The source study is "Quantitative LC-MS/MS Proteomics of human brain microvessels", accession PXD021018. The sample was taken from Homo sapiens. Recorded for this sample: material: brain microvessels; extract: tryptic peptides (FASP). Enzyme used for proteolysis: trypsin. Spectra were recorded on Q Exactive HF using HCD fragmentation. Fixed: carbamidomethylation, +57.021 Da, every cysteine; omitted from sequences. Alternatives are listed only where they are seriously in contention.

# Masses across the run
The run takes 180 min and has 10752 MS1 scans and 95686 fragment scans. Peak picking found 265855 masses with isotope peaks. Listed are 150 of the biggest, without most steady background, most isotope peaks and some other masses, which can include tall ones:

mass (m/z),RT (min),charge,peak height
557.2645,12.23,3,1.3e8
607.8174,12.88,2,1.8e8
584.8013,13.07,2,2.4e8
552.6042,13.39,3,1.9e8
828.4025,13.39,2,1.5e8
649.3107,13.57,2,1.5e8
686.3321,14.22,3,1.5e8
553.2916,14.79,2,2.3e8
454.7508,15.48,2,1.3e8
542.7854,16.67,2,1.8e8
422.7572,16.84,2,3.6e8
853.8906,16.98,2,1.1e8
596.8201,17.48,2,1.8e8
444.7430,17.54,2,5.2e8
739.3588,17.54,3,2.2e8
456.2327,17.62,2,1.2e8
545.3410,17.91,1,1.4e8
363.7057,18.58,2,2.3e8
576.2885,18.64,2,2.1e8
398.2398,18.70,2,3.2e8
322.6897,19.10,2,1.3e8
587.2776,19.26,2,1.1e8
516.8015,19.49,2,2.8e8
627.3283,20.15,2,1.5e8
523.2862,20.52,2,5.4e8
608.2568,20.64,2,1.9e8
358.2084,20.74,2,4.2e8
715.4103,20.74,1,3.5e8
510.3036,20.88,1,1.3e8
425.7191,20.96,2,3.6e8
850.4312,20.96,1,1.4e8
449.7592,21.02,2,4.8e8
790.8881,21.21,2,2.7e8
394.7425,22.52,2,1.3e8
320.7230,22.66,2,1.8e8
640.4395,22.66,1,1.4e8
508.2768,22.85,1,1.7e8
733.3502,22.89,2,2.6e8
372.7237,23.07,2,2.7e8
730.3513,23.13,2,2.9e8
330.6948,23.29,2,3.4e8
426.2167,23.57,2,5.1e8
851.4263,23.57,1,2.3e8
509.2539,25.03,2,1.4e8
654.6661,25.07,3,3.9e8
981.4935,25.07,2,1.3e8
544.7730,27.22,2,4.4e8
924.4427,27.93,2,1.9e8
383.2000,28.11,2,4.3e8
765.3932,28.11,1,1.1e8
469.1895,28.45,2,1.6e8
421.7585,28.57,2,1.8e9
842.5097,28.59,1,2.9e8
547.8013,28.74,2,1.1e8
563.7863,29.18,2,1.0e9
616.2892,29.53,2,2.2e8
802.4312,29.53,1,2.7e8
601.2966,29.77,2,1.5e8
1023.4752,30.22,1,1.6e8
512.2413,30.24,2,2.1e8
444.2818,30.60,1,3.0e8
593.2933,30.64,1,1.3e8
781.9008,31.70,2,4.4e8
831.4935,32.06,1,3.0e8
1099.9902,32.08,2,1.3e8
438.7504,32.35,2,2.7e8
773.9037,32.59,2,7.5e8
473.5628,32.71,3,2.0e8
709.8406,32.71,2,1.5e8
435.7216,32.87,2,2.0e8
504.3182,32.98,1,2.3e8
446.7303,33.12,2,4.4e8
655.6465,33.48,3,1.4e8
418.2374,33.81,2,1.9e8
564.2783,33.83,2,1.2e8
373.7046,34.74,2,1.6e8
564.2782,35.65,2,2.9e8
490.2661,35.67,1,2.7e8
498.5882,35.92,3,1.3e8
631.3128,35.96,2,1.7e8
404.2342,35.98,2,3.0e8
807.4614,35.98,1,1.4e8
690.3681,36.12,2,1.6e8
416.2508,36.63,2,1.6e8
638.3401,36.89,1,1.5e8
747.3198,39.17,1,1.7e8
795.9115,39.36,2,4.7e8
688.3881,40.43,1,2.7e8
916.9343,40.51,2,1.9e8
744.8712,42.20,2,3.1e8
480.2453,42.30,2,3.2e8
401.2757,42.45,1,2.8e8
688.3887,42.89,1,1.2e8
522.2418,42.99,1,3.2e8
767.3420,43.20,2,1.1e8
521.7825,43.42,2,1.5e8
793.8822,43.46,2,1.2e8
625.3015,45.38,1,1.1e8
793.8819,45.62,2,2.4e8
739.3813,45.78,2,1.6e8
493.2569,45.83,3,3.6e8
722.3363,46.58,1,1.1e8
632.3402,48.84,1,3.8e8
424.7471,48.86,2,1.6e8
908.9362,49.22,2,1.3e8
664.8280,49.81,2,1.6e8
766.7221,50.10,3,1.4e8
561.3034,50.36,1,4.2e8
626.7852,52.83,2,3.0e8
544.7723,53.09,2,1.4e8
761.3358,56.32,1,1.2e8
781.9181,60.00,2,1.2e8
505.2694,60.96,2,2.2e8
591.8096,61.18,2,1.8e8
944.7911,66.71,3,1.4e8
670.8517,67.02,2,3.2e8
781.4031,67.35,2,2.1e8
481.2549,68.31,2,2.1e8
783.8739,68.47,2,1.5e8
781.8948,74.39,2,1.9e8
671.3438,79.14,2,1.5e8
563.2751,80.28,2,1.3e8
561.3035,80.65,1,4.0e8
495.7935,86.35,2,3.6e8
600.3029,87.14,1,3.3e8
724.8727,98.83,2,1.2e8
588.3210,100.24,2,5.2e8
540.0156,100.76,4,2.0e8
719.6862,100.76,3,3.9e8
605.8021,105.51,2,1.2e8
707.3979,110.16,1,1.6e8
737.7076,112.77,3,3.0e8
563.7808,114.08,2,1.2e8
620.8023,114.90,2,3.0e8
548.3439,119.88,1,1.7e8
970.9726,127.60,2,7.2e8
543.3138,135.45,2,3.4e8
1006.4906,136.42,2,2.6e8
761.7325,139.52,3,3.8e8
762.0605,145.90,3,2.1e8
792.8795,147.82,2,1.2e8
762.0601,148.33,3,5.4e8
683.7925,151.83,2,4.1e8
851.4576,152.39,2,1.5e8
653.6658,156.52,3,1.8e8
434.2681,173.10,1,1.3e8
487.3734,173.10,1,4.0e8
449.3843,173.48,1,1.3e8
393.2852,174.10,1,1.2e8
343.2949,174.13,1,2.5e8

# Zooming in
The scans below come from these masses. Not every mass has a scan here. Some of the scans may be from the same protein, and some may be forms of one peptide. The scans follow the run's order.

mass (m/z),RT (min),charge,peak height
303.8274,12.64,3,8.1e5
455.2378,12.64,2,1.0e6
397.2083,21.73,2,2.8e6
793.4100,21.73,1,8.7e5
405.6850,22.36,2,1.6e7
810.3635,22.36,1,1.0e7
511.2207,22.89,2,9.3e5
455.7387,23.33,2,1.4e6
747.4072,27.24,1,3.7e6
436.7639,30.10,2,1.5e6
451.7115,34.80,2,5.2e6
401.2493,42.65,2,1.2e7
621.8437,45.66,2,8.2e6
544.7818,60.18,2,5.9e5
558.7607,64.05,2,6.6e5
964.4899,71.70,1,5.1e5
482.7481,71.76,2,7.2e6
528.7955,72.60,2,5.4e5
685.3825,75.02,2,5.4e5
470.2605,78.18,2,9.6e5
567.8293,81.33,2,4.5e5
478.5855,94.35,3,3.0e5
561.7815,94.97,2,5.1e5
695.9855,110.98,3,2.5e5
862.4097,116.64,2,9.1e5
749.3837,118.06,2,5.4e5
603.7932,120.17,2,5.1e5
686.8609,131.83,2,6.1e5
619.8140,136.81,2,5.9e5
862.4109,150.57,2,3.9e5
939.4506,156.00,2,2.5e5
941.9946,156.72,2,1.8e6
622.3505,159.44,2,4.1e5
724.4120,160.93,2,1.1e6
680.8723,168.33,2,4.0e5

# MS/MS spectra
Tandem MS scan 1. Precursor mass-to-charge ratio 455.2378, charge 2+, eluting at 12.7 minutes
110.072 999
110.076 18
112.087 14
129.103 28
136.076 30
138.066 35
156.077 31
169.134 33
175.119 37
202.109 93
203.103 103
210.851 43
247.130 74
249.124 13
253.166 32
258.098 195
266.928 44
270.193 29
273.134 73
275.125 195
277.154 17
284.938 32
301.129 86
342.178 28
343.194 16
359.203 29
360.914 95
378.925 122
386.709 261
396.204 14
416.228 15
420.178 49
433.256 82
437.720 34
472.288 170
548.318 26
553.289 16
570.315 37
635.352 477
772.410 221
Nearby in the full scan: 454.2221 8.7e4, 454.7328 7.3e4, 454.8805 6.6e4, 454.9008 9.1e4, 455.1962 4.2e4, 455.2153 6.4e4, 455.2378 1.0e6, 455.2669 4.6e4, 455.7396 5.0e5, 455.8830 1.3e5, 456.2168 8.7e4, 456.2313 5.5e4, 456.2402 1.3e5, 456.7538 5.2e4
Fragment annotation: 203.10 is y2 +PS, 359.20 is y3 +R, 472.29 is y4 +L, 635.35 is y5 +Y, 772.41 is y6 +H, 386.71 is y6^2+, 275.13 is b2 +HH, 342.18 is y3-NH3, 420.18 is b3-H2O, 247.13 is a2, 270.19 is internal-LR, 273.13 is internal-HY-CO, 277.15 is internal-YL, 301.13 is internal-HY, 433.26 is internal-YLR, 570.32 is internal-HYLR, 110.07 is Imm-H, 112.09 is Imm-R-NH3, 136.08 is Imm-Y
Sequences that fit: {"HHYLRPS": "99%"}
Source protein: X-ray repair cross-complementing protein 6 (XRCC6, P12956)

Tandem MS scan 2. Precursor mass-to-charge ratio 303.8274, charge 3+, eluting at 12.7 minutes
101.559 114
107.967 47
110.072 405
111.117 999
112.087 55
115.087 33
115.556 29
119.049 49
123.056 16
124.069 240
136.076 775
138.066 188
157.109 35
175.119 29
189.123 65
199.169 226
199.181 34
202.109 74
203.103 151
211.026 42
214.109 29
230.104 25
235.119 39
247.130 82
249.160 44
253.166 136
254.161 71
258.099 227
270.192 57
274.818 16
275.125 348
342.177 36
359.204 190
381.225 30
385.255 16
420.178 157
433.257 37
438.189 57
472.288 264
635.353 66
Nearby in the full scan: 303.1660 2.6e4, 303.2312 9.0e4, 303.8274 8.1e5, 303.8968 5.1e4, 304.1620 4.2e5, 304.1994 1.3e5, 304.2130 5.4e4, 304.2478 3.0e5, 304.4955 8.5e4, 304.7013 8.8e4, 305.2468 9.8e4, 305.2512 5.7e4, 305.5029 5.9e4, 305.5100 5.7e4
Same neutral mass as scan 1, in a different charge state and at about the same time. Recurring here: that scan's b2, y2, y3, y4 and y5.
Fragment annotation: 203.10 is y2 +PS, 359.20 is y3 +R, 472.29 is y4 +L, 635.35 is y5 +Y, 275.13 is b2 +HH, 138.07 is b2^2+, 438.19 is b3 +Y, 342.18 is y3-NH3, 420.18 is b3-H2O, 247.13 is a2, 254.16 is internal-RP, 270.19 is internal-LR, 433.26 is internal-YLR, 110.07 is Imm-H, 112.09 is Imm-R-NH3, 136.08 is Imm-Y
Sequences that fit: {"HHYLRPS": "95%"}
Source protein: X-ray repair cross-complementing protein 6 (XRCC6, P12956)

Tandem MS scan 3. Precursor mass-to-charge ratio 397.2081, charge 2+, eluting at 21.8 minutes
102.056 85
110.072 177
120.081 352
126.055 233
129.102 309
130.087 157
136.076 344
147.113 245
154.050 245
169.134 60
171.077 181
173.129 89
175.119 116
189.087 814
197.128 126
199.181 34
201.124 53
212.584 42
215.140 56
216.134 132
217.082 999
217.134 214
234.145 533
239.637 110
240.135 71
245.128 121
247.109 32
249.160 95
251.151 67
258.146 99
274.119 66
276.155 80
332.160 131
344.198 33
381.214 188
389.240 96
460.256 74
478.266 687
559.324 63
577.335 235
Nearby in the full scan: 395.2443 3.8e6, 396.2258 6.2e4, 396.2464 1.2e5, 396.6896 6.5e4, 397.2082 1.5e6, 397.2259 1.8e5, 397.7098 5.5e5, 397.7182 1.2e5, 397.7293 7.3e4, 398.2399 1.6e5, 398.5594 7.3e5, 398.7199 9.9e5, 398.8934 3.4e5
Fragment annotation: 147.11 is y1 +K, 234.15 is y2 +S, 381.21 is y3 +F, 478.27 is y4 +P, 239.64 is y4^2+, 577.34 is y5 +V, 217.08 is b2 +SE, 129.10 is y1-H2O, 130.09 is y1-NH3, 216.13 is y2-H2O, 460.26 is y4-H2O, 559.32 is y5-H2O, 189.09 is a2, 169.13 is internal-VP-CO, 197.13 is internal-VP, 217.13 is internal-PF-CO, 245.13 is internal-PF, 332.16 is internal-PFS, 344.20 is internal-VPF, 102.06 is Imm-E, 120.08 is Imm-F
Sequences that fit: {"SEVPFSK": "99%"}
Source protein: Large ribosomal subunit protein eL22 (RPL22, P35268)

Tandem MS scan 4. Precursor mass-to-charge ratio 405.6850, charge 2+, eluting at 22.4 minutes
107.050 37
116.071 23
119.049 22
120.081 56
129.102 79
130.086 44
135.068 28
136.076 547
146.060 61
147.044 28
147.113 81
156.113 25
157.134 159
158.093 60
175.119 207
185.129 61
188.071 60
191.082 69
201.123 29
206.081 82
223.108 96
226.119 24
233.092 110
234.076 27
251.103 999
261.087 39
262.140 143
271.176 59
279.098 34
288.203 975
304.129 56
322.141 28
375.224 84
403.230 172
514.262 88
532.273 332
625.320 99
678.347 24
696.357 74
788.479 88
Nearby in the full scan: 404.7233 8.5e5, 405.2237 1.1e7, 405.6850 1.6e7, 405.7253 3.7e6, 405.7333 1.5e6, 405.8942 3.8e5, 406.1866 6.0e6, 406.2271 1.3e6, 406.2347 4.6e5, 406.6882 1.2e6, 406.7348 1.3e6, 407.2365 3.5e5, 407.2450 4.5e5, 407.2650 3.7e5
Fragment annotation: 147.11 is y1 +K, 403.23 is y4 +GQA, 532.27 is y5 +E, 279.10 is b2 +DY, 129.10 is y1-H2O, 130.09 is y1-NH3, 201.12 is y2-NH3, 514.26 is y5-H2O, 261.09 is b2-H2O, 251.10 is a2, 136.08 is Imm-Y
Sequences that fit: {"DYEGQAK": "90%"}
Source protein: Acylglycerol kinase, mitochondrial (AGK, Q53H12)

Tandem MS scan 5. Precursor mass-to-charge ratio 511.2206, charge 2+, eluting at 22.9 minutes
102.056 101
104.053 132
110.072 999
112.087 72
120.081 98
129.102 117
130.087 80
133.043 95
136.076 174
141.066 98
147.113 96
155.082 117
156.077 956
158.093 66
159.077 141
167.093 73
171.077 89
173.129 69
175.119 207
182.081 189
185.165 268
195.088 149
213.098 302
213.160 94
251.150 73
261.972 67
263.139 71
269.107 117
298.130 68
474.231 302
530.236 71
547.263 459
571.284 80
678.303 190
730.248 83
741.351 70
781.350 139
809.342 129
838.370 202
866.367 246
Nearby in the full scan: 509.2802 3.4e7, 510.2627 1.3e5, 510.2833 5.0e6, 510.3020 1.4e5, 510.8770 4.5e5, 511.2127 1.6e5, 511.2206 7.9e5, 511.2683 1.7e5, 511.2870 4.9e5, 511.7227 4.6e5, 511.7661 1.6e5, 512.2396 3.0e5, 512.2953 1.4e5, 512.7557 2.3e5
Fragment annotation: 156.08 is y1 +H, 213.10 is y2 +G, 547.26 is b4, 678.30 is b5 +M, 809.34 is b6 +M, 866.37 is b7 +G, 195.09 is y2-H2O, 530.24 is b4-NH3, 781.35 is a6, 838.37 is a7, 104.05 is Imm-M, 110.07 is Imm-H, 112.09 is Imm-R-NH3, 120.08 is Imm-F
Sequences that fit: {"RFQDMMGH": "98%"}
Source protein: X-ray repair cross-complementing protein 6 (XRCC6, P12956)

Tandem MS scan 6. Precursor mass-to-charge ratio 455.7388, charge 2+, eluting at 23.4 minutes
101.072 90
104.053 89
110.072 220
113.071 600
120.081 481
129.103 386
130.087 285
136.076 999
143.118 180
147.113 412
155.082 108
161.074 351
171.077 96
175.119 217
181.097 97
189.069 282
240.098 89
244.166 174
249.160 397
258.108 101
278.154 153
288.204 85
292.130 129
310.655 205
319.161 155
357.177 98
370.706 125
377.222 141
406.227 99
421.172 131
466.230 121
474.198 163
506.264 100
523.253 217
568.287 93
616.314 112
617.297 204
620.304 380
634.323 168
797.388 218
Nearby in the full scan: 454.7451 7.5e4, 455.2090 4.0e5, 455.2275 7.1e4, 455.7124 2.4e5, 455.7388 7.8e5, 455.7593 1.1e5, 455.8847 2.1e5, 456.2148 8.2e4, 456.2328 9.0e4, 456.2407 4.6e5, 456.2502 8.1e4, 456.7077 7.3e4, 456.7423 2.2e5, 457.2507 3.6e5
Fragment annotation: 147.11 is y1 +K, 278.15 is y2 +M, 377.22 is y3 +V, 506.26 is y4 +E, 634.32 is y5 +Q, 797.39 is y6 +Y, 129.10 is y1-H2O, 130.09 is y1-NH3, 616.31 is y5-H2O, 617.30 is y5-NH3, 249.16 is a2, 357.18 is internal-QEV, 421.17 is internal-YQE, 101.07 is Imm-Q, 104.05 is Imm-M, 136.08 is Imm-Y
Sequences that fit: {"LYQEVMK": "99%"}
Source protein: Very long chain fatty acid elongase 1 (ELOVL1, Q9BW60)

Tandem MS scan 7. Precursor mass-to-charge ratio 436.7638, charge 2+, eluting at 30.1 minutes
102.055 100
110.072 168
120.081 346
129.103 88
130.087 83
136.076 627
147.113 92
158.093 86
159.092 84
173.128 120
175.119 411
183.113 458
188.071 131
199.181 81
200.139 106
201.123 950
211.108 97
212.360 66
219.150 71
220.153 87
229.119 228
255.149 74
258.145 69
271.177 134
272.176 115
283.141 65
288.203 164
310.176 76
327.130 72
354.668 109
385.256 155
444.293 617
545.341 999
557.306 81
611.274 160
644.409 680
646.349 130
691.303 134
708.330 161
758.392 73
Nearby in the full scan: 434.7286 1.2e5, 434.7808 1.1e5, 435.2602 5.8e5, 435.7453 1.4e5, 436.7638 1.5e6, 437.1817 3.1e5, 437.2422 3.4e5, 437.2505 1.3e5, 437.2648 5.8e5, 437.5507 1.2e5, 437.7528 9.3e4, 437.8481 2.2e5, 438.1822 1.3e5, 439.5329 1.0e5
Fragment annotation: 175.12 is y1 +R, 288.20 is y2 +L, 444.29 is y4 +GV, 545.34 is y5 +T, 644.41 is y6 +V, 229.12 is b2 +EV, 158.09 is y1-NH3, 271.18 is y2-NH3, 211.11 is b2-H2O, 310.18 is b3-H2O, 102.06 is a1, 201.12 is a2, 258.15 is internal-VTG
Sequences that fit: {"EVVTGVLR": "99%"}
Source protein: Acylglycerol kinase, mitochondrial (AGK, Q53H12)

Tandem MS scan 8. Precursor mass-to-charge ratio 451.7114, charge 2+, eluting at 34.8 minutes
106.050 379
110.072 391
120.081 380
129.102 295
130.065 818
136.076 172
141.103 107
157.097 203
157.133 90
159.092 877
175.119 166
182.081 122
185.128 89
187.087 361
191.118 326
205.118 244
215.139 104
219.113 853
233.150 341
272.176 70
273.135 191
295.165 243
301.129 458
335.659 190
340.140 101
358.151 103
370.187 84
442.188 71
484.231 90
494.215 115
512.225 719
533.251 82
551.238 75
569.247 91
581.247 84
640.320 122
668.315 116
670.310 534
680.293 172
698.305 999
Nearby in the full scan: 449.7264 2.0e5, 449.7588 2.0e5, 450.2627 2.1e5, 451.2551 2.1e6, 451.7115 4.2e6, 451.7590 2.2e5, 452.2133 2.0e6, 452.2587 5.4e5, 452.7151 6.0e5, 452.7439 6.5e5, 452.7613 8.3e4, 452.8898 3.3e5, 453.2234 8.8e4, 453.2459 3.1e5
Fragment annotation: 106.05 is y1 +S, 205.12 is y2 +V, 301.13 is b2 +HY, 358.15 is b3 +G, 512.23 is b5 +PG, 698.31 is b6 +W, 340.14 is b3-H2O, 494.22 is b5-H2O, 680.29 is b6-H2O, 273.14 is a2, 484.23 is a5, 670.31 is a6, 110.07 is Imm-H, 136.08 is Imm-Y, 159.09 is Imm-W
Sequences that fit: {"HYGPGWVS": "98%"}
Source protein: Peptidyl-prolyl cis-trans isomerase B (PPIB, P23284)

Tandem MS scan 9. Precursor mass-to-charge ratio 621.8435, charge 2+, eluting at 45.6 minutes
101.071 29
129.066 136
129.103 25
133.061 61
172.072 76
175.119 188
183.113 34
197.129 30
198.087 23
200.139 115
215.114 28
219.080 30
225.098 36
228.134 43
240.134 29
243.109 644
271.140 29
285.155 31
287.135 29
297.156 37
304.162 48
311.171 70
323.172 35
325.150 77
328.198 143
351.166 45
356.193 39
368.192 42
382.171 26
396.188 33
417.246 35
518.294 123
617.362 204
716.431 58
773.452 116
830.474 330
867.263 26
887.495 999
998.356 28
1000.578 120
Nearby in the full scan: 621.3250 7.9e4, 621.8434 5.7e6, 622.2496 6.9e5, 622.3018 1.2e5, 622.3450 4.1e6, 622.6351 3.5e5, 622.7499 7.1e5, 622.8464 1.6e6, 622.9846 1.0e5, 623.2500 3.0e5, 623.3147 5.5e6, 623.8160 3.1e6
Fragment annotation: 175.12 is y1 +R, 304.16 is y2 +E, 417.25 is y3 +I, 518.29 is y4 +T, 617.36 is y5 +V, 716.43 is y6 +V, 773.45 is y7 +G, 830.47 is y8 +G, 887.50 is y9 +G, 1000.58 is y10 +L, 129.07 is b2 +AG, 243.11 is b3 +N, 356.19 is b4 +L, 287.14 is y2-NH3, 225.10 is b3-H2O, 396.19 is b5-NH3, 101.07 is a2, 215.11 is a3, 328.20 is a4, 172.07 is internal-GN, 200.14 is internal-NL-CO, 228.13 is internal-NL, 271.14 is internal-GGGV, 285.16 is internal-GNL
Sequences that fit: {"AGNLGGGVVTIER": "99%"}
Source protein: Large ribosomal subunit protein eL22 (RPL22, P35268)

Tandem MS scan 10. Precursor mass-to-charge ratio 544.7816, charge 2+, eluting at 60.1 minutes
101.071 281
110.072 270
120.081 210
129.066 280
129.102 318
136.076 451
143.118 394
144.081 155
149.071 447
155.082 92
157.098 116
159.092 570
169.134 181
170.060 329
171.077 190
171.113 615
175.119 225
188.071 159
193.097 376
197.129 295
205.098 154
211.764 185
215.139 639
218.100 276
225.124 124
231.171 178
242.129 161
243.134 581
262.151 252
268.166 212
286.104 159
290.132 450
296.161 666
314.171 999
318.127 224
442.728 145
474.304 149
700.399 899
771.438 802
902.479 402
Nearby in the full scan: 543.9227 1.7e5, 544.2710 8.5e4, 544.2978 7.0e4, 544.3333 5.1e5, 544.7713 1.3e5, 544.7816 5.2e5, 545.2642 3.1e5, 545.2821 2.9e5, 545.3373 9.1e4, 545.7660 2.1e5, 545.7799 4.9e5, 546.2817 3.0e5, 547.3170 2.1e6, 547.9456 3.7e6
Fragment annotation: 175.12 is y1 +R, 474.30 is y4 +VVT, 700.40 is y6 +PE, 771.44 is y7 +A, 902.48 is y8 +M, 318.13 is b2 +WM, 290.13 is a2, 159.09 is Imm-W
Sequences that fit: {"WMAPEVVTR": "99%"}
Source protein: Serine/threonine-protein kinase PAK 1 (PAK1, Q13153) (or a close relative)

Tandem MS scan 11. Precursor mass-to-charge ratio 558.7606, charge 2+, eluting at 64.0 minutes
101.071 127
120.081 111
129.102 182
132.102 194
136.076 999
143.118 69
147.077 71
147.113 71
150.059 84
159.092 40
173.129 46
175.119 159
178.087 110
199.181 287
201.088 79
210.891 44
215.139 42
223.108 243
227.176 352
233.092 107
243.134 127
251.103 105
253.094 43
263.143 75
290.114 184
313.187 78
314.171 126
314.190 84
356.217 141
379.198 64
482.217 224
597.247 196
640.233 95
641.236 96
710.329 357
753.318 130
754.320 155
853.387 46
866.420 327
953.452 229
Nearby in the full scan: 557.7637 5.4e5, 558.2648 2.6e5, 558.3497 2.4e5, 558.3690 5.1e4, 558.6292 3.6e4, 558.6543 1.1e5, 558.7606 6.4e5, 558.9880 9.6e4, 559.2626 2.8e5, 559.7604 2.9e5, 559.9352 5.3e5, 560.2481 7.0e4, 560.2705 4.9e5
Fragment annotation: 175.12 is y1 +R, 482.22 is y3 +CF, 597.25 is y4 +D, 710.33 is y5 +I, 866.42 is y7 +GV, 953.45 is y8 +S, 251.10 is b2 +YS, 233.09 is b2-H2O, 290.11 is b3-H2O, 223.11 is a2, 120.08 is Imm-F, 136.08 is Imm-Y
Sequences that fit: {"YSGVIDCFR": "99%"}
Source protein: Electrogenic aspartate/glutamate antiporter SLC25A12, mitochondrial (SLC25A12, O75746) (or a close relative)

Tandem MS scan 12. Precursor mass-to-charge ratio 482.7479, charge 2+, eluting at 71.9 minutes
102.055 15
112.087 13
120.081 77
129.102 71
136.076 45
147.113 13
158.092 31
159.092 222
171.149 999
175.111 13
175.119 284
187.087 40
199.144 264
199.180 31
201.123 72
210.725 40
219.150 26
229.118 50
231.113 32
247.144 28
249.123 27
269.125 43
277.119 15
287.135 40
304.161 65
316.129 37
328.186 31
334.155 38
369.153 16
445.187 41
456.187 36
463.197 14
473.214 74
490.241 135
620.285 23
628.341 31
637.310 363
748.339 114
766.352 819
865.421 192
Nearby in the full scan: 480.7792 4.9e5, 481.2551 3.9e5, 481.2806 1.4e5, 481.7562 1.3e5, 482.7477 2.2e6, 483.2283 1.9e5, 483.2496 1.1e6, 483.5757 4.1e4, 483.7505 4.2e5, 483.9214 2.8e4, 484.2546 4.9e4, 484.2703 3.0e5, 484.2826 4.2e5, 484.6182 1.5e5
Fragment annotation: 175.12 is y1 +R, 304.16 is y2 +E, 490.24 is y3 +W, 637.31 is y4 +F, 766.35 is y5 +E, 865.42 is y6 +V, 199.14 is b2 +VV, 328.19 is b3 +E, 158.09 is y1-NH3, 287.14 is y2-NH3, 473.21 is y3-NH3, 620.29 is y4-NH3, 748.34 is y5-H2O, 171.15 is a2, 201.12 is internal-VE-CO, 229.12 is internal-VE, 249.12 is internal-EF-CO, 277.12 is internal-EF, 316.13 is internal-WE, 334.16 is internal-FW, 445.19 is internal-EFW-H2O, 463.20 is internal-EFW, 102.06 is Imm-E, 112.09 is Imm-R-NH3, 120.08 is Imm-F, 159.09 is Imm-W
Sequences that fit: {"VVEFWER": "99%"}
Source protein: Sodium- and chloride-dependent GABA transporter 1 (SLC6A1, P30531)

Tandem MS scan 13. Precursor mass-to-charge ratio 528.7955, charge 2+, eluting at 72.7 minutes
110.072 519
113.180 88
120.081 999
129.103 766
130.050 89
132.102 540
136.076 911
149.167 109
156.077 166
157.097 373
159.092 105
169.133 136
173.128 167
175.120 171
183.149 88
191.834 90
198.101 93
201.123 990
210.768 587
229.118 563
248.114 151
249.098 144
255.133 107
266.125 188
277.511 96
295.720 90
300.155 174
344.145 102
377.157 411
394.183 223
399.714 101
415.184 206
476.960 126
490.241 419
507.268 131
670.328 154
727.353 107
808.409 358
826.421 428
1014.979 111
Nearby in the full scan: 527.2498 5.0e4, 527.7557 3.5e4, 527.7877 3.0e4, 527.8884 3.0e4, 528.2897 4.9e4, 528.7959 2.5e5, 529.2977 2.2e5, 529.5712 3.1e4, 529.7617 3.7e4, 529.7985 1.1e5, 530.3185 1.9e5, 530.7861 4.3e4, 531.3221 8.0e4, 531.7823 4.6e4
Fragment annotation: 132.10 is y1 +L, 266.13 is b2 +QH, 394.18 is b3 +Q, 507.27 is b4 +L, 670.33 is b5 +Y, 826.42 is b7 +VG, 248.11 is b2-H2O, 249.10 is b2-NH3, 377.16 is b3-NH3, 490.24 is b4-NH3, 808.41 is b7-H2O, 129.10 is internal-VG-CO, 157.10 is internal-VG, 110.07 is Imm-H, 136.08 is Imm-Y
Sequences that fit: {"QHQLYVGVL": "98%"}
Source protein: N(G),N(G)-dimethylarginine dimethylaminohydrolase 1 (DDAH1, O94760)

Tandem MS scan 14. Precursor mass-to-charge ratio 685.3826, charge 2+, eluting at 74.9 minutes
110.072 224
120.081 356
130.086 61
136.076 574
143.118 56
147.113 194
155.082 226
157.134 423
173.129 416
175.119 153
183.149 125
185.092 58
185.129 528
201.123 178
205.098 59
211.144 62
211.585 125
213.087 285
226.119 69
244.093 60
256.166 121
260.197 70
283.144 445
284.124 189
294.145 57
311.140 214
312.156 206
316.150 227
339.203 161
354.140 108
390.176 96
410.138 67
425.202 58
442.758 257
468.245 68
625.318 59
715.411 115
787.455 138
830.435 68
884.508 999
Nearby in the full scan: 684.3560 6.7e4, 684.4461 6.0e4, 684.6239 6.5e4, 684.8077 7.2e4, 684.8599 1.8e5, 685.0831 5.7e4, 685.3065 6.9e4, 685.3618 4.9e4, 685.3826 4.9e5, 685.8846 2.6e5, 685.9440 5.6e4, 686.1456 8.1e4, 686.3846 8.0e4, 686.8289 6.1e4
Fragment annotation: 147.11 is y1 +K, 260.20 is y2 +L, 787.46 is y7, 884.51 is y8 +P, 442.76 is y8^2+, 185.13 is b2 +AL, 256.17 is b3 +A, 130.09 is y1-NH3, 339.20 is b4-H2O, 468.25 is b5-H2O, 157.13 is a2, 425.20 is internal-TEPP, 625.32 is internal-PPTESL
Sequences that fit: {"ALATEPPTESLLK": "99%"}
Source protein: Plasma membrane calcium-transporting ATPase 4 (ATP2B4, P23634)

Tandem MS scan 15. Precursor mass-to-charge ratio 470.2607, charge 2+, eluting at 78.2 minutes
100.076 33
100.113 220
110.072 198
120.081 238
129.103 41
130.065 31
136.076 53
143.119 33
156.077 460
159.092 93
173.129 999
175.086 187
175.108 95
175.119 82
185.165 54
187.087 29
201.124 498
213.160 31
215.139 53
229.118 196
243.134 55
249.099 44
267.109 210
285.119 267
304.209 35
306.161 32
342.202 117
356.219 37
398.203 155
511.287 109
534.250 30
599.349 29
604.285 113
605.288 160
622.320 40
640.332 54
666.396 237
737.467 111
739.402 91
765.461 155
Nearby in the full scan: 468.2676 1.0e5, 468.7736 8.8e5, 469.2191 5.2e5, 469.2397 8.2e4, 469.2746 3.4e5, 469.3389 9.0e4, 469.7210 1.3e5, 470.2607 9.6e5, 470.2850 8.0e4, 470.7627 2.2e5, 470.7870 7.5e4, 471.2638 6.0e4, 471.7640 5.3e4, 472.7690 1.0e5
Fragment annotation: 156.08 is y1 +H, 285.12 is y2 +E, 398.20 is y3 +I, 511.29 is y4 +I, 640.33 is y5 +E, 739.40 is y6 +V, 201.12 is b2 +SL, 267.11 is y2-H2O, 622.32 is y5-H2O, 173.13 is a2, 185.17 is internal-LV-CO, 213.16 is internal-LV, 215.14 is internal-EI-CO, 229.12 is internal-VE, 243.13 is internal-EI, 342.20 is internal-LVE, 356.22 is internal-EII, 110.07 is Imm-H
Sequences that fit: {"SLVEIIEH": "99%"}
Source protein: Splicing factor 3B subunit 1 (SF3B1, O75533)

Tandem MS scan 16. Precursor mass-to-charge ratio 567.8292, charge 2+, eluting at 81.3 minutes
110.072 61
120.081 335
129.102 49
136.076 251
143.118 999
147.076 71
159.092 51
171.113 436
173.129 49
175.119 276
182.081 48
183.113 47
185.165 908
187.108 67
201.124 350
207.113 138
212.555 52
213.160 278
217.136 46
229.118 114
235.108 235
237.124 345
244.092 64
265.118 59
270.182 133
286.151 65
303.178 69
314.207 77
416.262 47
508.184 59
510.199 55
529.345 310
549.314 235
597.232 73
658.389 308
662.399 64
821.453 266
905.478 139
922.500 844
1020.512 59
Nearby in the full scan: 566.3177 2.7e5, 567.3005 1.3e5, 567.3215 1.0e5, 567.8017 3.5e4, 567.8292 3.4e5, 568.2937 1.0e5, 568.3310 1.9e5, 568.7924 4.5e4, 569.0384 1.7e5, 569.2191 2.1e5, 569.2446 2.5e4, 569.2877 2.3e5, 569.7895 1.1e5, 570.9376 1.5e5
Fragment annotation: 175.12 is y1 +R, 303.18 is y2 +Q, 416.26 is y3 +L, 529.35 is y4 +L, 658.39 is y5 +E, 821.45 is y6 +Y, 922.50 is y7 +T, 213.16 is b2 +LV, 314.21 is b3 +T, 286.15 is y2-NH3, 905.48 is y7-NH3, 185.17 is a2, 173.13 is internal-VT-CO, 183.11 is internal-VT-H2O, 201.12 is internal-VT, 237.12 is internal-TY-CO, 265.12 is internal-TY, 136.08 is Imm-Y
Sequences that fit: {"LVTYELLQR": "99%"}
Source protein: Electrogenic aspartate/glutamate antiporter SLC25A12, mitochondrial (SLC25A12, O75746)

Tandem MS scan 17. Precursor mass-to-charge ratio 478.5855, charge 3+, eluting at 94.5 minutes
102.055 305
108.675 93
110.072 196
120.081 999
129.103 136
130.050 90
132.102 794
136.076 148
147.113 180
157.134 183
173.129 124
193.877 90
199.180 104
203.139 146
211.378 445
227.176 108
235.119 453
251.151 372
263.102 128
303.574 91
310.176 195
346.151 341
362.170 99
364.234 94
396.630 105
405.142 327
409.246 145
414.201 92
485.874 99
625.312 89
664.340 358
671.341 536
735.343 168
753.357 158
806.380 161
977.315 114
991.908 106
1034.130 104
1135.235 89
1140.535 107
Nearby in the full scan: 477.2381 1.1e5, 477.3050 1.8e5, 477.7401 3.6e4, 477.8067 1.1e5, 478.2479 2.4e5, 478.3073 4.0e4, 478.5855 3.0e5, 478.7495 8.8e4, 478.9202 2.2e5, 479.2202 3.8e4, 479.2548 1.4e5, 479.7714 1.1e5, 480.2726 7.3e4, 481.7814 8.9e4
Fragment annotation: 147.11 is y1 +K, 310.18 is y2 +Y, 409.25 is y3 +V, 671.34 is y5 +FD, 251.15 is b2 +LH, 364.23 is b3 +L, 664.34 is b6 +GNE, 129.10 is y1-H2O, 362.17 is internal-VFD, 414.20 is internal-LGNE, 102.06 is Imm-E, 110.07 is Imm-H, 120.08 is Imm-F, 136.08 is Imm-Y
Sequences that fit: {"LHLGNEVFDVYK": "99%"}
Source protein: RNA polymerase-associated protein LEO1 (LEO1, Q8WVC0)

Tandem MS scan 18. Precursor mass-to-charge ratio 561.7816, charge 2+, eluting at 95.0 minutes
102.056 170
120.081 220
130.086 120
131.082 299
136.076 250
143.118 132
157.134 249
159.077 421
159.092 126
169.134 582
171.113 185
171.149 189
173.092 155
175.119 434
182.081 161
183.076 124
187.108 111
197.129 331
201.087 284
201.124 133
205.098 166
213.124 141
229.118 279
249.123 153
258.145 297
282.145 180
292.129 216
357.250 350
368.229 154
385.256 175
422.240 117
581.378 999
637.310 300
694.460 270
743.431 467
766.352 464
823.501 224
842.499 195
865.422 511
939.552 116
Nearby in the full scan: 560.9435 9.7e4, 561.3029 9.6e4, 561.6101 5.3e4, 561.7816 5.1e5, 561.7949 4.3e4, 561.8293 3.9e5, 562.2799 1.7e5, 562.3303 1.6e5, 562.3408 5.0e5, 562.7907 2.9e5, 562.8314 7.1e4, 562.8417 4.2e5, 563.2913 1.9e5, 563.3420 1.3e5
Compared with scan 12, the neutral mass is about 158.07 Da heavier. Shared peaks include scan 12's y1, y4, y5 and y6.
Fragment annotation: 175.12 is y1 +R, 637.31 is y4 +FWE, 766.35 is y5 +E, 865.42 is y6 +V, 159.08 is b2 +SA, 258.15 is b3 +V, 131.08 is a2, 102.06 is Imm-E, 120.08 is Imm-F, 159.09 is Imm-W
Sequences that fit: {"SAVVEFWER": "99%"}
Source protein: Sodium- and chloride-dependent GABA transporter 1 (SLC6A1, P30531)

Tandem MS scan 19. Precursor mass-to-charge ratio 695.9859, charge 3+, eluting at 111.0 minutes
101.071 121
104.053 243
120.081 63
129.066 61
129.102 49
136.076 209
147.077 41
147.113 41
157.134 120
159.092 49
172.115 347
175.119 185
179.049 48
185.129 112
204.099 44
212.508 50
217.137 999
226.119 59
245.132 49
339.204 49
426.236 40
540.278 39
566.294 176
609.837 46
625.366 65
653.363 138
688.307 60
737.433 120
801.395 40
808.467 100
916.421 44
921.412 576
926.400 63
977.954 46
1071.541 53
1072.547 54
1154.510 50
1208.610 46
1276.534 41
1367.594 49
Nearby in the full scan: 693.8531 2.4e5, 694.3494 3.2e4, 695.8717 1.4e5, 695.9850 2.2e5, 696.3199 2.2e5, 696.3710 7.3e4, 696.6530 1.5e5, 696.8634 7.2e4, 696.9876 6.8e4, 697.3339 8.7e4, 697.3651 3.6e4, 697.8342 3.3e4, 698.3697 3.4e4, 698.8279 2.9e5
Fragment annotation: 175.12 is y1 +R, 566.29 is y4 +EYV, 926.40 is y7 +NMD, 1154.51 is y9 +ID, 921.41 is y15^2+, 977.95 is y16^2+ +I, 245.13 is b2 +MI, 217.14 is a2, 104.05 is Imm-M, 136.08 is Imm-Y
Sequences that fit: {"MISTMRPDIDNMDEYVR": "90%"}
Source protein: Splicing factor 3B subunit 1 (SF3B1, O75533)

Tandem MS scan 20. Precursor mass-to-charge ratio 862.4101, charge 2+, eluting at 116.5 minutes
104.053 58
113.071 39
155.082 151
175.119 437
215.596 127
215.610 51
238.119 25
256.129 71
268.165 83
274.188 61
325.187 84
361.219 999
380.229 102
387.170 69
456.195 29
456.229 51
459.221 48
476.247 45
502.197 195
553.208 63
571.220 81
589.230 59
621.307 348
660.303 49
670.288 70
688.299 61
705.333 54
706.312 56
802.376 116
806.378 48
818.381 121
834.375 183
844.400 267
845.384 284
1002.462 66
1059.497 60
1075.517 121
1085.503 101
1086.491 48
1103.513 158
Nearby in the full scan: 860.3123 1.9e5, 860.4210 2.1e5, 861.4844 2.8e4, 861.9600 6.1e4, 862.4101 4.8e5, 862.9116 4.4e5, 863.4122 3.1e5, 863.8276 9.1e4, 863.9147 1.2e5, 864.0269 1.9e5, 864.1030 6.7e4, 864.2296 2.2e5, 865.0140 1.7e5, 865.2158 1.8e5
Fragment annotation: 621.31 is y6, 706.31 is b5, 834.38 is b6 +Q, 1002.46 is b8 +PA, 1103.51 is b9 +T, 688.30 is b5-H2O, 1085.50 is b9-H2O, 1086.49 is b9-NH3, 806.38 is a6, 1075.52 is a9, 238.12 is internal-TPG-H2O, 256.13 is internal-TPG, 268.17 is internal-PGL, 325.19 is internal-PGLG, 456.23 is internal-PGLGM, 104.05 is Imm-M
Sequences that fit: {"QREEYQPATPGLGMF": "90%"}
Source protein: Transmembrane emp24 domain-containing protein 9 (TMED9, Q9BVK6)

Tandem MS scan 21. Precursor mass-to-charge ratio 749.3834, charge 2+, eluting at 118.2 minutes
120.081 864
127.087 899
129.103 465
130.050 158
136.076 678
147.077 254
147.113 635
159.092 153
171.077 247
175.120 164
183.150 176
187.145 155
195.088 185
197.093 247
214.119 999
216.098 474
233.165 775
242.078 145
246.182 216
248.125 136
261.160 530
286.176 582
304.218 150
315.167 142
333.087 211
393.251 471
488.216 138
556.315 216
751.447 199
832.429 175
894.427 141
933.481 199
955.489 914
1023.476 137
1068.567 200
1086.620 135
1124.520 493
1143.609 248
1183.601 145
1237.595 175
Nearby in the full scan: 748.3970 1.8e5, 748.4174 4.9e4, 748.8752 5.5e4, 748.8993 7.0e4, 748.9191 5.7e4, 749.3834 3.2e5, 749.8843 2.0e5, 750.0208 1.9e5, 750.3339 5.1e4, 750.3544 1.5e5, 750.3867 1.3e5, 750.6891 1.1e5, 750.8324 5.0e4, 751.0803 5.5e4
Fragment annotation: 147.11 is y1 +K, 246.18 is y2 +V, 393.25 is y3 +F, 556.32 is y4 +Y, 955.49 is y8, 1068.57 is y9 +L, 1183.60 is y10 +D, 214.12 is b2 +VN, 315.17 is b3 +T, 129.10 is y1-H2O, 197.09 is b2-NH3, 216.10 is internal-NT, 120.08 is Imm-F, 136.08 is Imm-Y
Sequences that fit: {"VNTDLGNDLYFVK": "99%"}
Source protein: RNA polymerase-associated protein LEO1 (LEO1, Q8WVC0)

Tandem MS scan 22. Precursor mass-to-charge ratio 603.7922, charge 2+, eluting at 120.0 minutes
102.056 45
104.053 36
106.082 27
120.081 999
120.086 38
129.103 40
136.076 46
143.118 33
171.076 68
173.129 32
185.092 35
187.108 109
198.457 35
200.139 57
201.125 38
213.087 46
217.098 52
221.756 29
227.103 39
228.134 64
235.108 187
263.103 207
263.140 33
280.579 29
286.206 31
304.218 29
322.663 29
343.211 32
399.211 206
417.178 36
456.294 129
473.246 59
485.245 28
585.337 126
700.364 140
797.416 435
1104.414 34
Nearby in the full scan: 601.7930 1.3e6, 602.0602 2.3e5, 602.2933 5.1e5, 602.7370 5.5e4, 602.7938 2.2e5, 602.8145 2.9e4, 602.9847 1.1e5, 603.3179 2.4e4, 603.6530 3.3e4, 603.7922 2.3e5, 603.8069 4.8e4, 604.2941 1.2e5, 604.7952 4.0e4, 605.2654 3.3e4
Fragment annotation: 187.11 is y2 +PA, 343.21 is y3 +R, 456.29 is y4 +L, 585.34 is y5 +E, 700.36 is y6 +D, 797.42 is y7 +P, 399.21 is y7^2+, 263.10 is b2 +FD, 235.11 is a2, 185.09 is internal-PD-CO, 213.09 is internal-PD, 102.06 is Imm-E, 120.08 is Imm-F
Sequences that fit: {"FDFPDELRPA": "99%"}
Source protein: Myelin-associated glycoprotein (MAG, P20916)

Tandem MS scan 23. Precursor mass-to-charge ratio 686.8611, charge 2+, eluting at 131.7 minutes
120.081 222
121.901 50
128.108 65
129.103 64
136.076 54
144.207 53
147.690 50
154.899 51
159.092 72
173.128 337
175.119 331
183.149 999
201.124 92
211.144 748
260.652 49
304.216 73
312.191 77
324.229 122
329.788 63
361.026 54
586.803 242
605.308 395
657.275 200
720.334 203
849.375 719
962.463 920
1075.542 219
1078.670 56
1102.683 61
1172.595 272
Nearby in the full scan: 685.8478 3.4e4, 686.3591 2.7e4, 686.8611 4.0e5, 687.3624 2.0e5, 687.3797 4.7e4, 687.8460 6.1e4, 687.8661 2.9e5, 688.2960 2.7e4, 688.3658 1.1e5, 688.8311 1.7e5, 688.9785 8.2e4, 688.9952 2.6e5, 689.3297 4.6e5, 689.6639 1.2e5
Fragment annotation: 175.12 is y1 +R, 605.31 is y5, 720.33 is y6 +D, 849.38 is y7 +E, 962.46 is y8 +L, 1075.54 is y9 +L, 1172.60 is y10 +P, 586.80 is y10^2+, 201.12 is b2 +VT, 173.13 is a2, 183.15 is internal-PL-CO, 211.14 is internal-PL, 312.19 is internal-TPL, 324.23 is internal-PLL
Sequences that fit: {"VTPLLEDALMDR": "99%"}
Source protein: Splicing factor 3B subunit 1 (SF3B1, O75533)

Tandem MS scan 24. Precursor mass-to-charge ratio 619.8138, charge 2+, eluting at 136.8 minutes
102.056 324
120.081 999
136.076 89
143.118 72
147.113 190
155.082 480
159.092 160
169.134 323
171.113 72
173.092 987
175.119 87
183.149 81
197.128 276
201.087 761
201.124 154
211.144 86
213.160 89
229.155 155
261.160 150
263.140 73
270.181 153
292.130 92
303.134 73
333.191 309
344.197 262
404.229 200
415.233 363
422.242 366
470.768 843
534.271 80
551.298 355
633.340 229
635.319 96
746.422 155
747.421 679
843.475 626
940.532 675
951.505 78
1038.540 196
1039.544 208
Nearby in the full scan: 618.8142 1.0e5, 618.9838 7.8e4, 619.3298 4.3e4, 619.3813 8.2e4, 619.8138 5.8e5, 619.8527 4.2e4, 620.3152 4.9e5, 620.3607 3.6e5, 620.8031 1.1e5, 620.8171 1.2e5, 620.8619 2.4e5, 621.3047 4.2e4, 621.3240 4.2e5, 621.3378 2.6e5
Fragment annotation: 147.11 is y1 +K, 333.19 is y2 +W, 404.23 is y3 +A, 551.30 is y4 +F, 747.42 is y6 +PV, 951.51 is y8 +GF, 1038.54 is y9 +S, 201.09 is b2 +AE, 534.27 is y4-NH3, 633.34 is y5-NH3, 173.09 is a2, 169.13 is internal-PV-CO, 197.13 is internal-PV, 292.13 is internal-SGF, 344.20 is internal-FPV, 415.23 is internal-PVFA, 102.06 is Imm-E, 120.08 is Imm-F, 159.09 is Imm-W, 1039.54 is y9 13C
Sequences that fit: {"AESGFPVFAWK": "99%"}
Source protein: Adenosylhomocysteinase 3 (AHCYL2, Q96HN2)

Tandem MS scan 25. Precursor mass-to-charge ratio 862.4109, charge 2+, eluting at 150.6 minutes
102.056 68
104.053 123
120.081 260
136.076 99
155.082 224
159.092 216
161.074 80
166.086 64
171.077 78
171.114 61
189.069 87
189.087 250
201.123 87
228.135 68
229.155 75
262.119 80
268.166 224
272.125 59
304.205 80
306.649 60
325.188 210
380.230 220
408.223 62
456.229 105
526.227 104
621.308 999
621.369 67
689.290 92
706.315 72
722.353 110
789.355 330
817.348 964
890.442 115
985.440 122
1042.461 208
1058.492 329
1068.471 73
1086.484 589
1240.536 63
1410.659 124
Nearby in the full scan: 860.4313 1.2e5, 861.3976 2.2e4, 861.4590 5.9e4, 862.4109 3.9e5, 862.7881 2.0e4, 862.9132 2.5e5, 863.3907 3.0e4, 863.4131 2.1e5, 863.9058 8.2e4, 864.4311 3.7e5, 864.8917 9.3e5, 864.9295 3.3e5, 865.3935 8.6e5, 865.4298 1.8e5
Fragment annotation: 166.09 is y1 +F, 621.31 is y6, 722.35 is y7 +T, 890.44 is y9 +PA, 706.32 is b5, 526.23 is b4-NH3, 689.29 is b5-NH3, 817.35 is b6-NH3, 985.44 is b8-NH3, 1086.48 is b9-NH3, 1410.66 is b13-NH3, 155.08 is internal-PG, 161.07 is internal-GM-CO, 171.11 is internal-GL, 189.07 is internal-GM, 228.14 is internal-GLG, 268.17 is internal-PGL, 325.19 is internal-PGLG, 456.23 is internal-PGLGM, 102.06 is Imm-E, 104.05 is Imm-M, 120.08 is Imm-F, 136.08 is Imm-Y
Sequences that fit: {"QREEYQPATPGLGMF": "90%"}
Source protein: Transmembrane emp24 domain-containing protein 9 (TMED9, Q9BVK6)

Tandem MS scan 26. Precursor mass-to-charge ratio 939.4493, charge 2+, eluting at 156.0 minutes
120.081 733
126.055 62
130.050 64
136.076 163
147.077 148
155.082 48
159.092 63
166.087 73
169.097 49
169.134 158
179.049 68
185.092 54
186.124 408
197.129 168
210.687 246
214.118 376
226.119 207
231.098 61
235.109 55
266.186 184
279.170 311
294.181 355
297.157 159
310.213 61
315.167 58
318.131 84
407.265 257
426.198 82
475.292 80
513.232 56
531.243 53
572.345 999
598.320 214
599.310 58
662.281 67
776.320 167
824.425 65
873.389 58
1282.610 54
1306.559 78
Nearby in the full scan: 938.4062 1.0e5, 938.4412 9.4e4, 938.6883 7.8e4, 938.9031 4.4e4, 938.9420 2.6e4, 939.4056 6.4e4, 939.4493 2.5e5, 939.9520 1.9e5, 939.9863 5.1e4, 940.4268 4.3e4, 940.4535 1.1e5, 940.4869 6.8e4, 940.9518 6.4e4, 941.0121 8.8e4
Fragment annotation: 166.09 is y1 +F, 279.17 is y2 +L, 475.29 is y4 +PV, 572.35 is y5 +P, 214.12 is b2 +NV, 315.17 is b3 +T, 531.24 is b5 +ES, 1306.56 is b13, 297.16 is b3-H2O, 426.20 is b4-H2O, 513.23 is b5-H2O, 186.12 is a2, 169.13 is internal-PV-CO, 185.09 is internal-SP, 197.13 is internal-PV, 231.10 is internal-TE, 235.11 is internal-SF, 294.18 is internal-PPV, 310.21 is internal-PVL, 318.13 is internal-TES, 407.27 is internal-PPVL, 120.08 is Imm-F
Sequences that fit: {"NVTESPSFSAGDNPPVLF": "90%"}
Source protein: Myelin-associated glycoprotein (MAG, P20916)

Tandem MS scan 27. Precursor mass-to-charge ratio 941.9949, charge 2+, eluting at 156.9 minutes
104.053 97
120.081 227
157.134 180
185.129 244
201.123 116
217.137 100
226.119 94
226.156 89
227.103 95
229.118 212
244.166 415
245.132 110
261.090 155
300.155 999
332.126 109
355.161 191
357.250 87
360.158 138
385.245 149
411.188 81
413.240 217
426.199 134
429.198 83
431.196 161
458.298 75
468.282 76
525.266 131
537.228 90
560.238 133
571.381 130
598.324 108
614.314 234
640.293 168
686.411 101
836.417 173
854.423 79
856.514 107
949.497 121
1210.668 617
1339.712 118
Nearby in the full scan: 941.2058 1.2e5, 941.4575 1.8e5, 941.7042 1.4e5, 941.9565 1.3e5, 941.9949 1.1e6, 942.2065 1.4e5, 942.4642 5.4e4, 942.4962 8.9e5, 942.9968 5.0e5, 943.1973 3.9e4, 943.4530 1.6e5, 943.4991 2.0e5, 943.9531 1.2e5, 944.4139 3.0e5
Fragment annotation: 244.17 is y2 +PK, 357.25 is y3 +L, 458.30 is y4 +T, 571.38 is y5 +L, 686.41 is y6 +D, 856.51 is y8 +AV, 1210.67 is y11 +PEQ, 1339.71 is y12 +E, 185.13 is b2 +AL, 300.16 is b3 +D, 413.24 is b4 +L, 226.16 is y2-H2O, 157.13 is a2, 385.25 is a4, 201.12 is internal-LD-CO, 217.14 is internal-LM-CO, 227.10 is internal-EP, 229.12 is internal-LD, 245.13 is internal-LM, 261.09 is internal-ME, 355.16 is internal-PEQ, 360.16 is internal-DLM, 426.20 is internal-PEQA, 525.27 is internal-PEQAV, 640.29 is internal-PEQAVD, 104.05 is Imm-M
Sequences that fit: {"ALDLMEPEQAVDLTLPK": "99%"}
Source protein: X-ray repair cross-complementing protein 6 (XRCC6, P12956)

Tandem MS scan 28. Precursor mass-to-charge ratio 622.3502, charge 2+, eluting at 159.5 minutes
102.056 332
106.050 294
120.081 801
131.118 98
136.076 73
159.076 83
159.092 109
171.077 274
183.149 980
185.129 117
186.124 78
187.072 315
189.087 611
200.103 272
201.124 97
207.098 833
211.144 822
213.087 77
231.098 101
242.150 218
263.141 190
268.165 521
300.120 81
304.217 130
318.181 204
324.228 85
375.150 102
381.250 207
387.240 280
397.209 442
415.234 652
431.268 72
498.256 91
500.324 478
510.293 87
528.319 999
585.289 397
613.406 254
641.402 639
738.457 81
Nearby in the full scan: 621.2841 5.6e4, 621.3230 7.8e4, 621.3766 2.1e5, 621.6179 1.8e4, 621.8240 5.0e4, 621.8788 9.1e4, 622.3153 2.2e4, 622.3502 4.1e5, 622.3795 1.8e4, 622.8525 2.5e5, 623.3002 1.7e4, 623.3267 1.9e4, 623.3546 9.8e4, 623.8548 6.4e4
Fragment annotation: 106.05 is y1 +S, 207.10 is y2 +T, 211.14 is b2 +IP, 324.23 is b3 +I, 381.25 is b4 +G, 528.32 is b5 +F, 641.40 is b6 +I, 738.46 is b7 +P, 189.09 is y2-H2O, 375.15 is y4-H2O, 585.29 is y6-H2O, 183.15 is a2, 500.32 is a5, 613.41 is a6, 159.08 is internal-GE-CO, 187.07 is internal-GE, 213.09 is internal-ET-H2O, 231.10 is internal-ET, 268.17 is internal-PIG, 318.18 is internal-IGF, 397.21 is internal-PLGE, 415.23 is internal-PIGF, 431.27 is internal-IGFI, 498.26 is internal-PLGET, 102.06 is Imm-E, 120.08 is Imm-F
Sequences that fit: {"IPIGFIPLGETS": "99%"}
Source protein: Acylglycerol kinase, mitochondrial (AGK, Q53H12)

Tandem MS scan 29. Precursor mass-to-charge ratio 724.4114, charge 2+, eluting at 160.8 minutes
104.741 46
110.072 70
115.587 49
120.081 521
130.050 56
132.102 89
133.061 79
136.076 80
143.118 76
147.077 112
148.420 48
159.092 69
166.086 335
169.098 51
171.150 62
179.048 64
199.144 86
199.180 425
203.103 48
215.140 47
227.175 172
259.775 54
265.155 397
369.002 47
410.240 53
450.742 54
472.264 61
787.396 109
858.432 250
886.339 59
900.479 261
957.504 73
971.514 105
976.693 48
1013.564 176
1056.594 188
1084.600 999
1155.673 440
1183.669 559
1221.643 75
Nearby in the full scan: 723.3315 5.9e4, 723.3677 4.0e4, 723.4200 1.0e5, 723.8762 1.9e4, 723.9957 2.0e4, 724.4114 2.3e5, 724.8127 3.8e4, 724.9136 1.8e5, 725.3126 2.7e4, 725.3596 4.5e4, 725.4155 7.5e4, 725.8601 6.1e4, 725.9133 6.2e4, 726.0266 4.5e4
Fragment annotation: 166.09 is y1 +F, 265.16 is y2 +V, 1221.64 is y11, 227.18 is b2 +II, 787.40 is b7, 900.48 is b8 +L, 450.74 is b8^2+, 1013.56 is b9 +L, 1084.60 is b10 +A, 1183.67 is b11 +V, 199.18 is a2, 1155.67 is a11, 171.15 is internal-VV-CO, 199.14 is internal-VV, 120.08 is Imm-F
Sequences that fit: {"IISSDRDLLAVVF": "99%"}
Source protein: X-ray repair cross-complementing protein 6 (XRCC6, P12956)

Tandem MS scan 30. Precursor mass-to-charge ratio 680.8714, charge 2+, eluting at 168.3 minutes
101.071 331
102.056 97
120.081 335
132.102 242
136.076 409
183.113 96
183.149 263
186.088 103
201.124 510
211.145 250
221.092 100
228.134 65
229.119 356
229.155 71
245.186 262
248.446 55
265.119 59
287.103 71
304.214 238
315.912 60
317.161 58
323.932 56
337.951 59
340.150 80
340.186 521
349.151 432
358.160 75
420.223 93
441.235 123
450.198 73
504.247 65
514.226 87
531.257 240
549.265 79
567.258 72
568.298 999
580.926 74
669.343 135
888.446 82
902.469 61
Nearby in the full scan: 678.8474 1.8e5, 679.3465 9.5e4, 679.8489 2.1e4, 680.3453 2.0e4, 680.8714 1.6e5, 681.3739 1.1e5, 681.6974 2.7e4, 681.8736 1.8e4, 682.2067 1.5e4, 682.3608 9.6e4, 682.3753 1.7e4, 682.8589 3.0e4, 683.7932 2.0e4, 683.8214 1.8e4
Fragment annotation: 132.10 is y1 +L, 245.19 is y2 +I, 221.09 is b2 +YG, 349.15 is b3 +Q, 549.27 is b5 +VT, 888.45 is b8 +PLE, 531.26 is b5-H2O, 340.15 is internal-EID-H2O, 340.19 is internal-PLE, 358.16 is internal-EID, 441.24 is internal-TPLE, 568.30 is internal-PLEID, 101.07 is Imm-Q, 102.06 is Imm-E, 136.08 is Imm-Y
Sequences that fit: {"YGQVTPLEIDIL": "99%"}
Source protein: Electrogenic aspartate/glutamate antiporter SLC25A12, mitochondrial (SLC25A12, O75746)

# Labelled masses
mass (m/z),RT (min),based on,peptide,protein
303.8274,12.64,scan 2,HHYLRPS,XRCC6
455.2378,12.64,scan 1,HHYLRPS,XRCC6
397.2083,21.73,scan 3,SEVPFSK,RPL22
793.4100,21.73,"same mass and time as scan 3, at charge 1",SEVPFSK,RPL22
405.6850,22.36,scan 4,DYEGQAK,AGK
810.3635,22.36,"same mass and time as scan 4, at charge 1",DYEGQAK,AGK
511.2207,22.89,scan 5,RFQDMMGH,XRCC6
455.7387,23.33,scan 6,LYQEVMK,ELOVL1
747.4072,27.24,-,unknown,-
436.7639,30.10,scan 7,EVVTGVLR,AGK
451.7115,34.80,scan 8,HYGPGWVS,PPIB
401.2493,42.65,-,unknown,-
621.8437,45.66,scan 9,AGNLGGGVVTIER,RPL22
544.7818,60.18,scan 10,WMAPEVVTR,PAK1 (or a close relative)
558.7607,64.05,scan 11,YSGVIDCFR,SLC25A12 (or a close relative)
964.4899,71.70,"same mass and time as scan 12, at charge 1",VVEFWER,SLC6A1
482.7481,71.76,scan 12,VVEFWER,SLC6A1
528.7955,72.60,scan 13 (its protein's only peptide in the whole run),QHQLYVGVL,DDAH1 (rests on one peptide)
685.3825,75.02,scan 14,ALATEPPTESLLK,ATP2B4
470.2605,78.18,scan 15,SLVEIIEH,SF3B1
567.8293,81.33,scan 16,LVTYELLQR,SLC25A12
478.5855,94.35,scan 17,LHLGNEVFDVYK,LEO1
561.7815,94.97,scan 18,SAVVEFWER,SLC6A1
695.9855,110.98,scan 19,MISTMRPDIDNMDEYVR,SF3B1
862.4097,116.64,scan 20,QREEYQPATPGLGMF,TMED9
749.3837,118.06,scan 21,VNTDLGNDLYFVK,LEO1
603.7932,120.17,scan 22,FDFPDELRPA,MAG
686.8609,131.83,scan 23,VTPLLEDALMDR,SF3B1
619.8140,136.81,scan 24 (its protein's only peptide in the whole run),AESGFPVFAWK,AHCYL2 (rests on one peptide)
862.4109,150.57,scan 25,QREEYQPATPGLGMF,TMED9
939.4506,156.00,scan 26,NVTESPSFSAGDNPPVLF,MAG
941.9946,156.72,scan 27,ALDLMEPEQAVDLTLPK,XRCC6
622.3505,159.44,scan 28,IPIGFIPLGETS,AGK
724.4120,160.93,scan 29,IISSDRDLLAVVF,XRCC6
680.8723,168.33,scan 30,YGQVTPLEIDIL,SLC25A12

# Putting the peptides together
- Scans 1, 2, 5, 27 and 29: 4 peptides of X-ray repair cross-complementing protein 6 (XRCC6, P12956). These scans cover residues 75-87, 130-137, 359-365 and 494-510 of its 609 residues.
- Scans 3 and 9: 2 peptides of Large ribosomal subunit protein eL22 (RPL22, P35268). These scans cover residues 53-65 and 74-80 of its 128 residues.
- Scans 4, 7 and 28: 3 peptides of Acylglycerol kinase, mitochondrial (AGK, Q53H12). These scans cover residues 101-107, 130-137 and 147-158 of its 422 residues.
- Scans 11, 16 and 30: 3 peptides of Electrogenic aspartate/glutamate antiporter SLC25A12, mitochondrial (SLC25A12, O75746). These scans cover residues 260-271, 557-565 and 595-603 of its 678 residues. 1 of the peptides could also come from a close relative.
- Scans 12 and 18: 2 peptides of Sodium- and chloride-dependent GABA transporter 1 (SLC6A1, P30531). These scans cover residues 187-195 of its 599 residues.
- Scans 15, 19 and 23: 3 peptides of Splicing factor 3B subunit 1 (SF3B1, O75533). These scans cover residues 609-625, 685-692 and 1169-1180 of its 1304 residues.
- Scans 17 and 21: 2 peptides of RNA polymerase-associated protein LEO1 (LEO1, Q8WVC0). These scans cover residues 365-377 and 450-461 of its 666 residues.
- Scans 22 and 26: 2 peptides of Myelin-associated glycoprotein (MAG, P20916). These scans cover residues 44-53 and 541-558 of its 626 residues.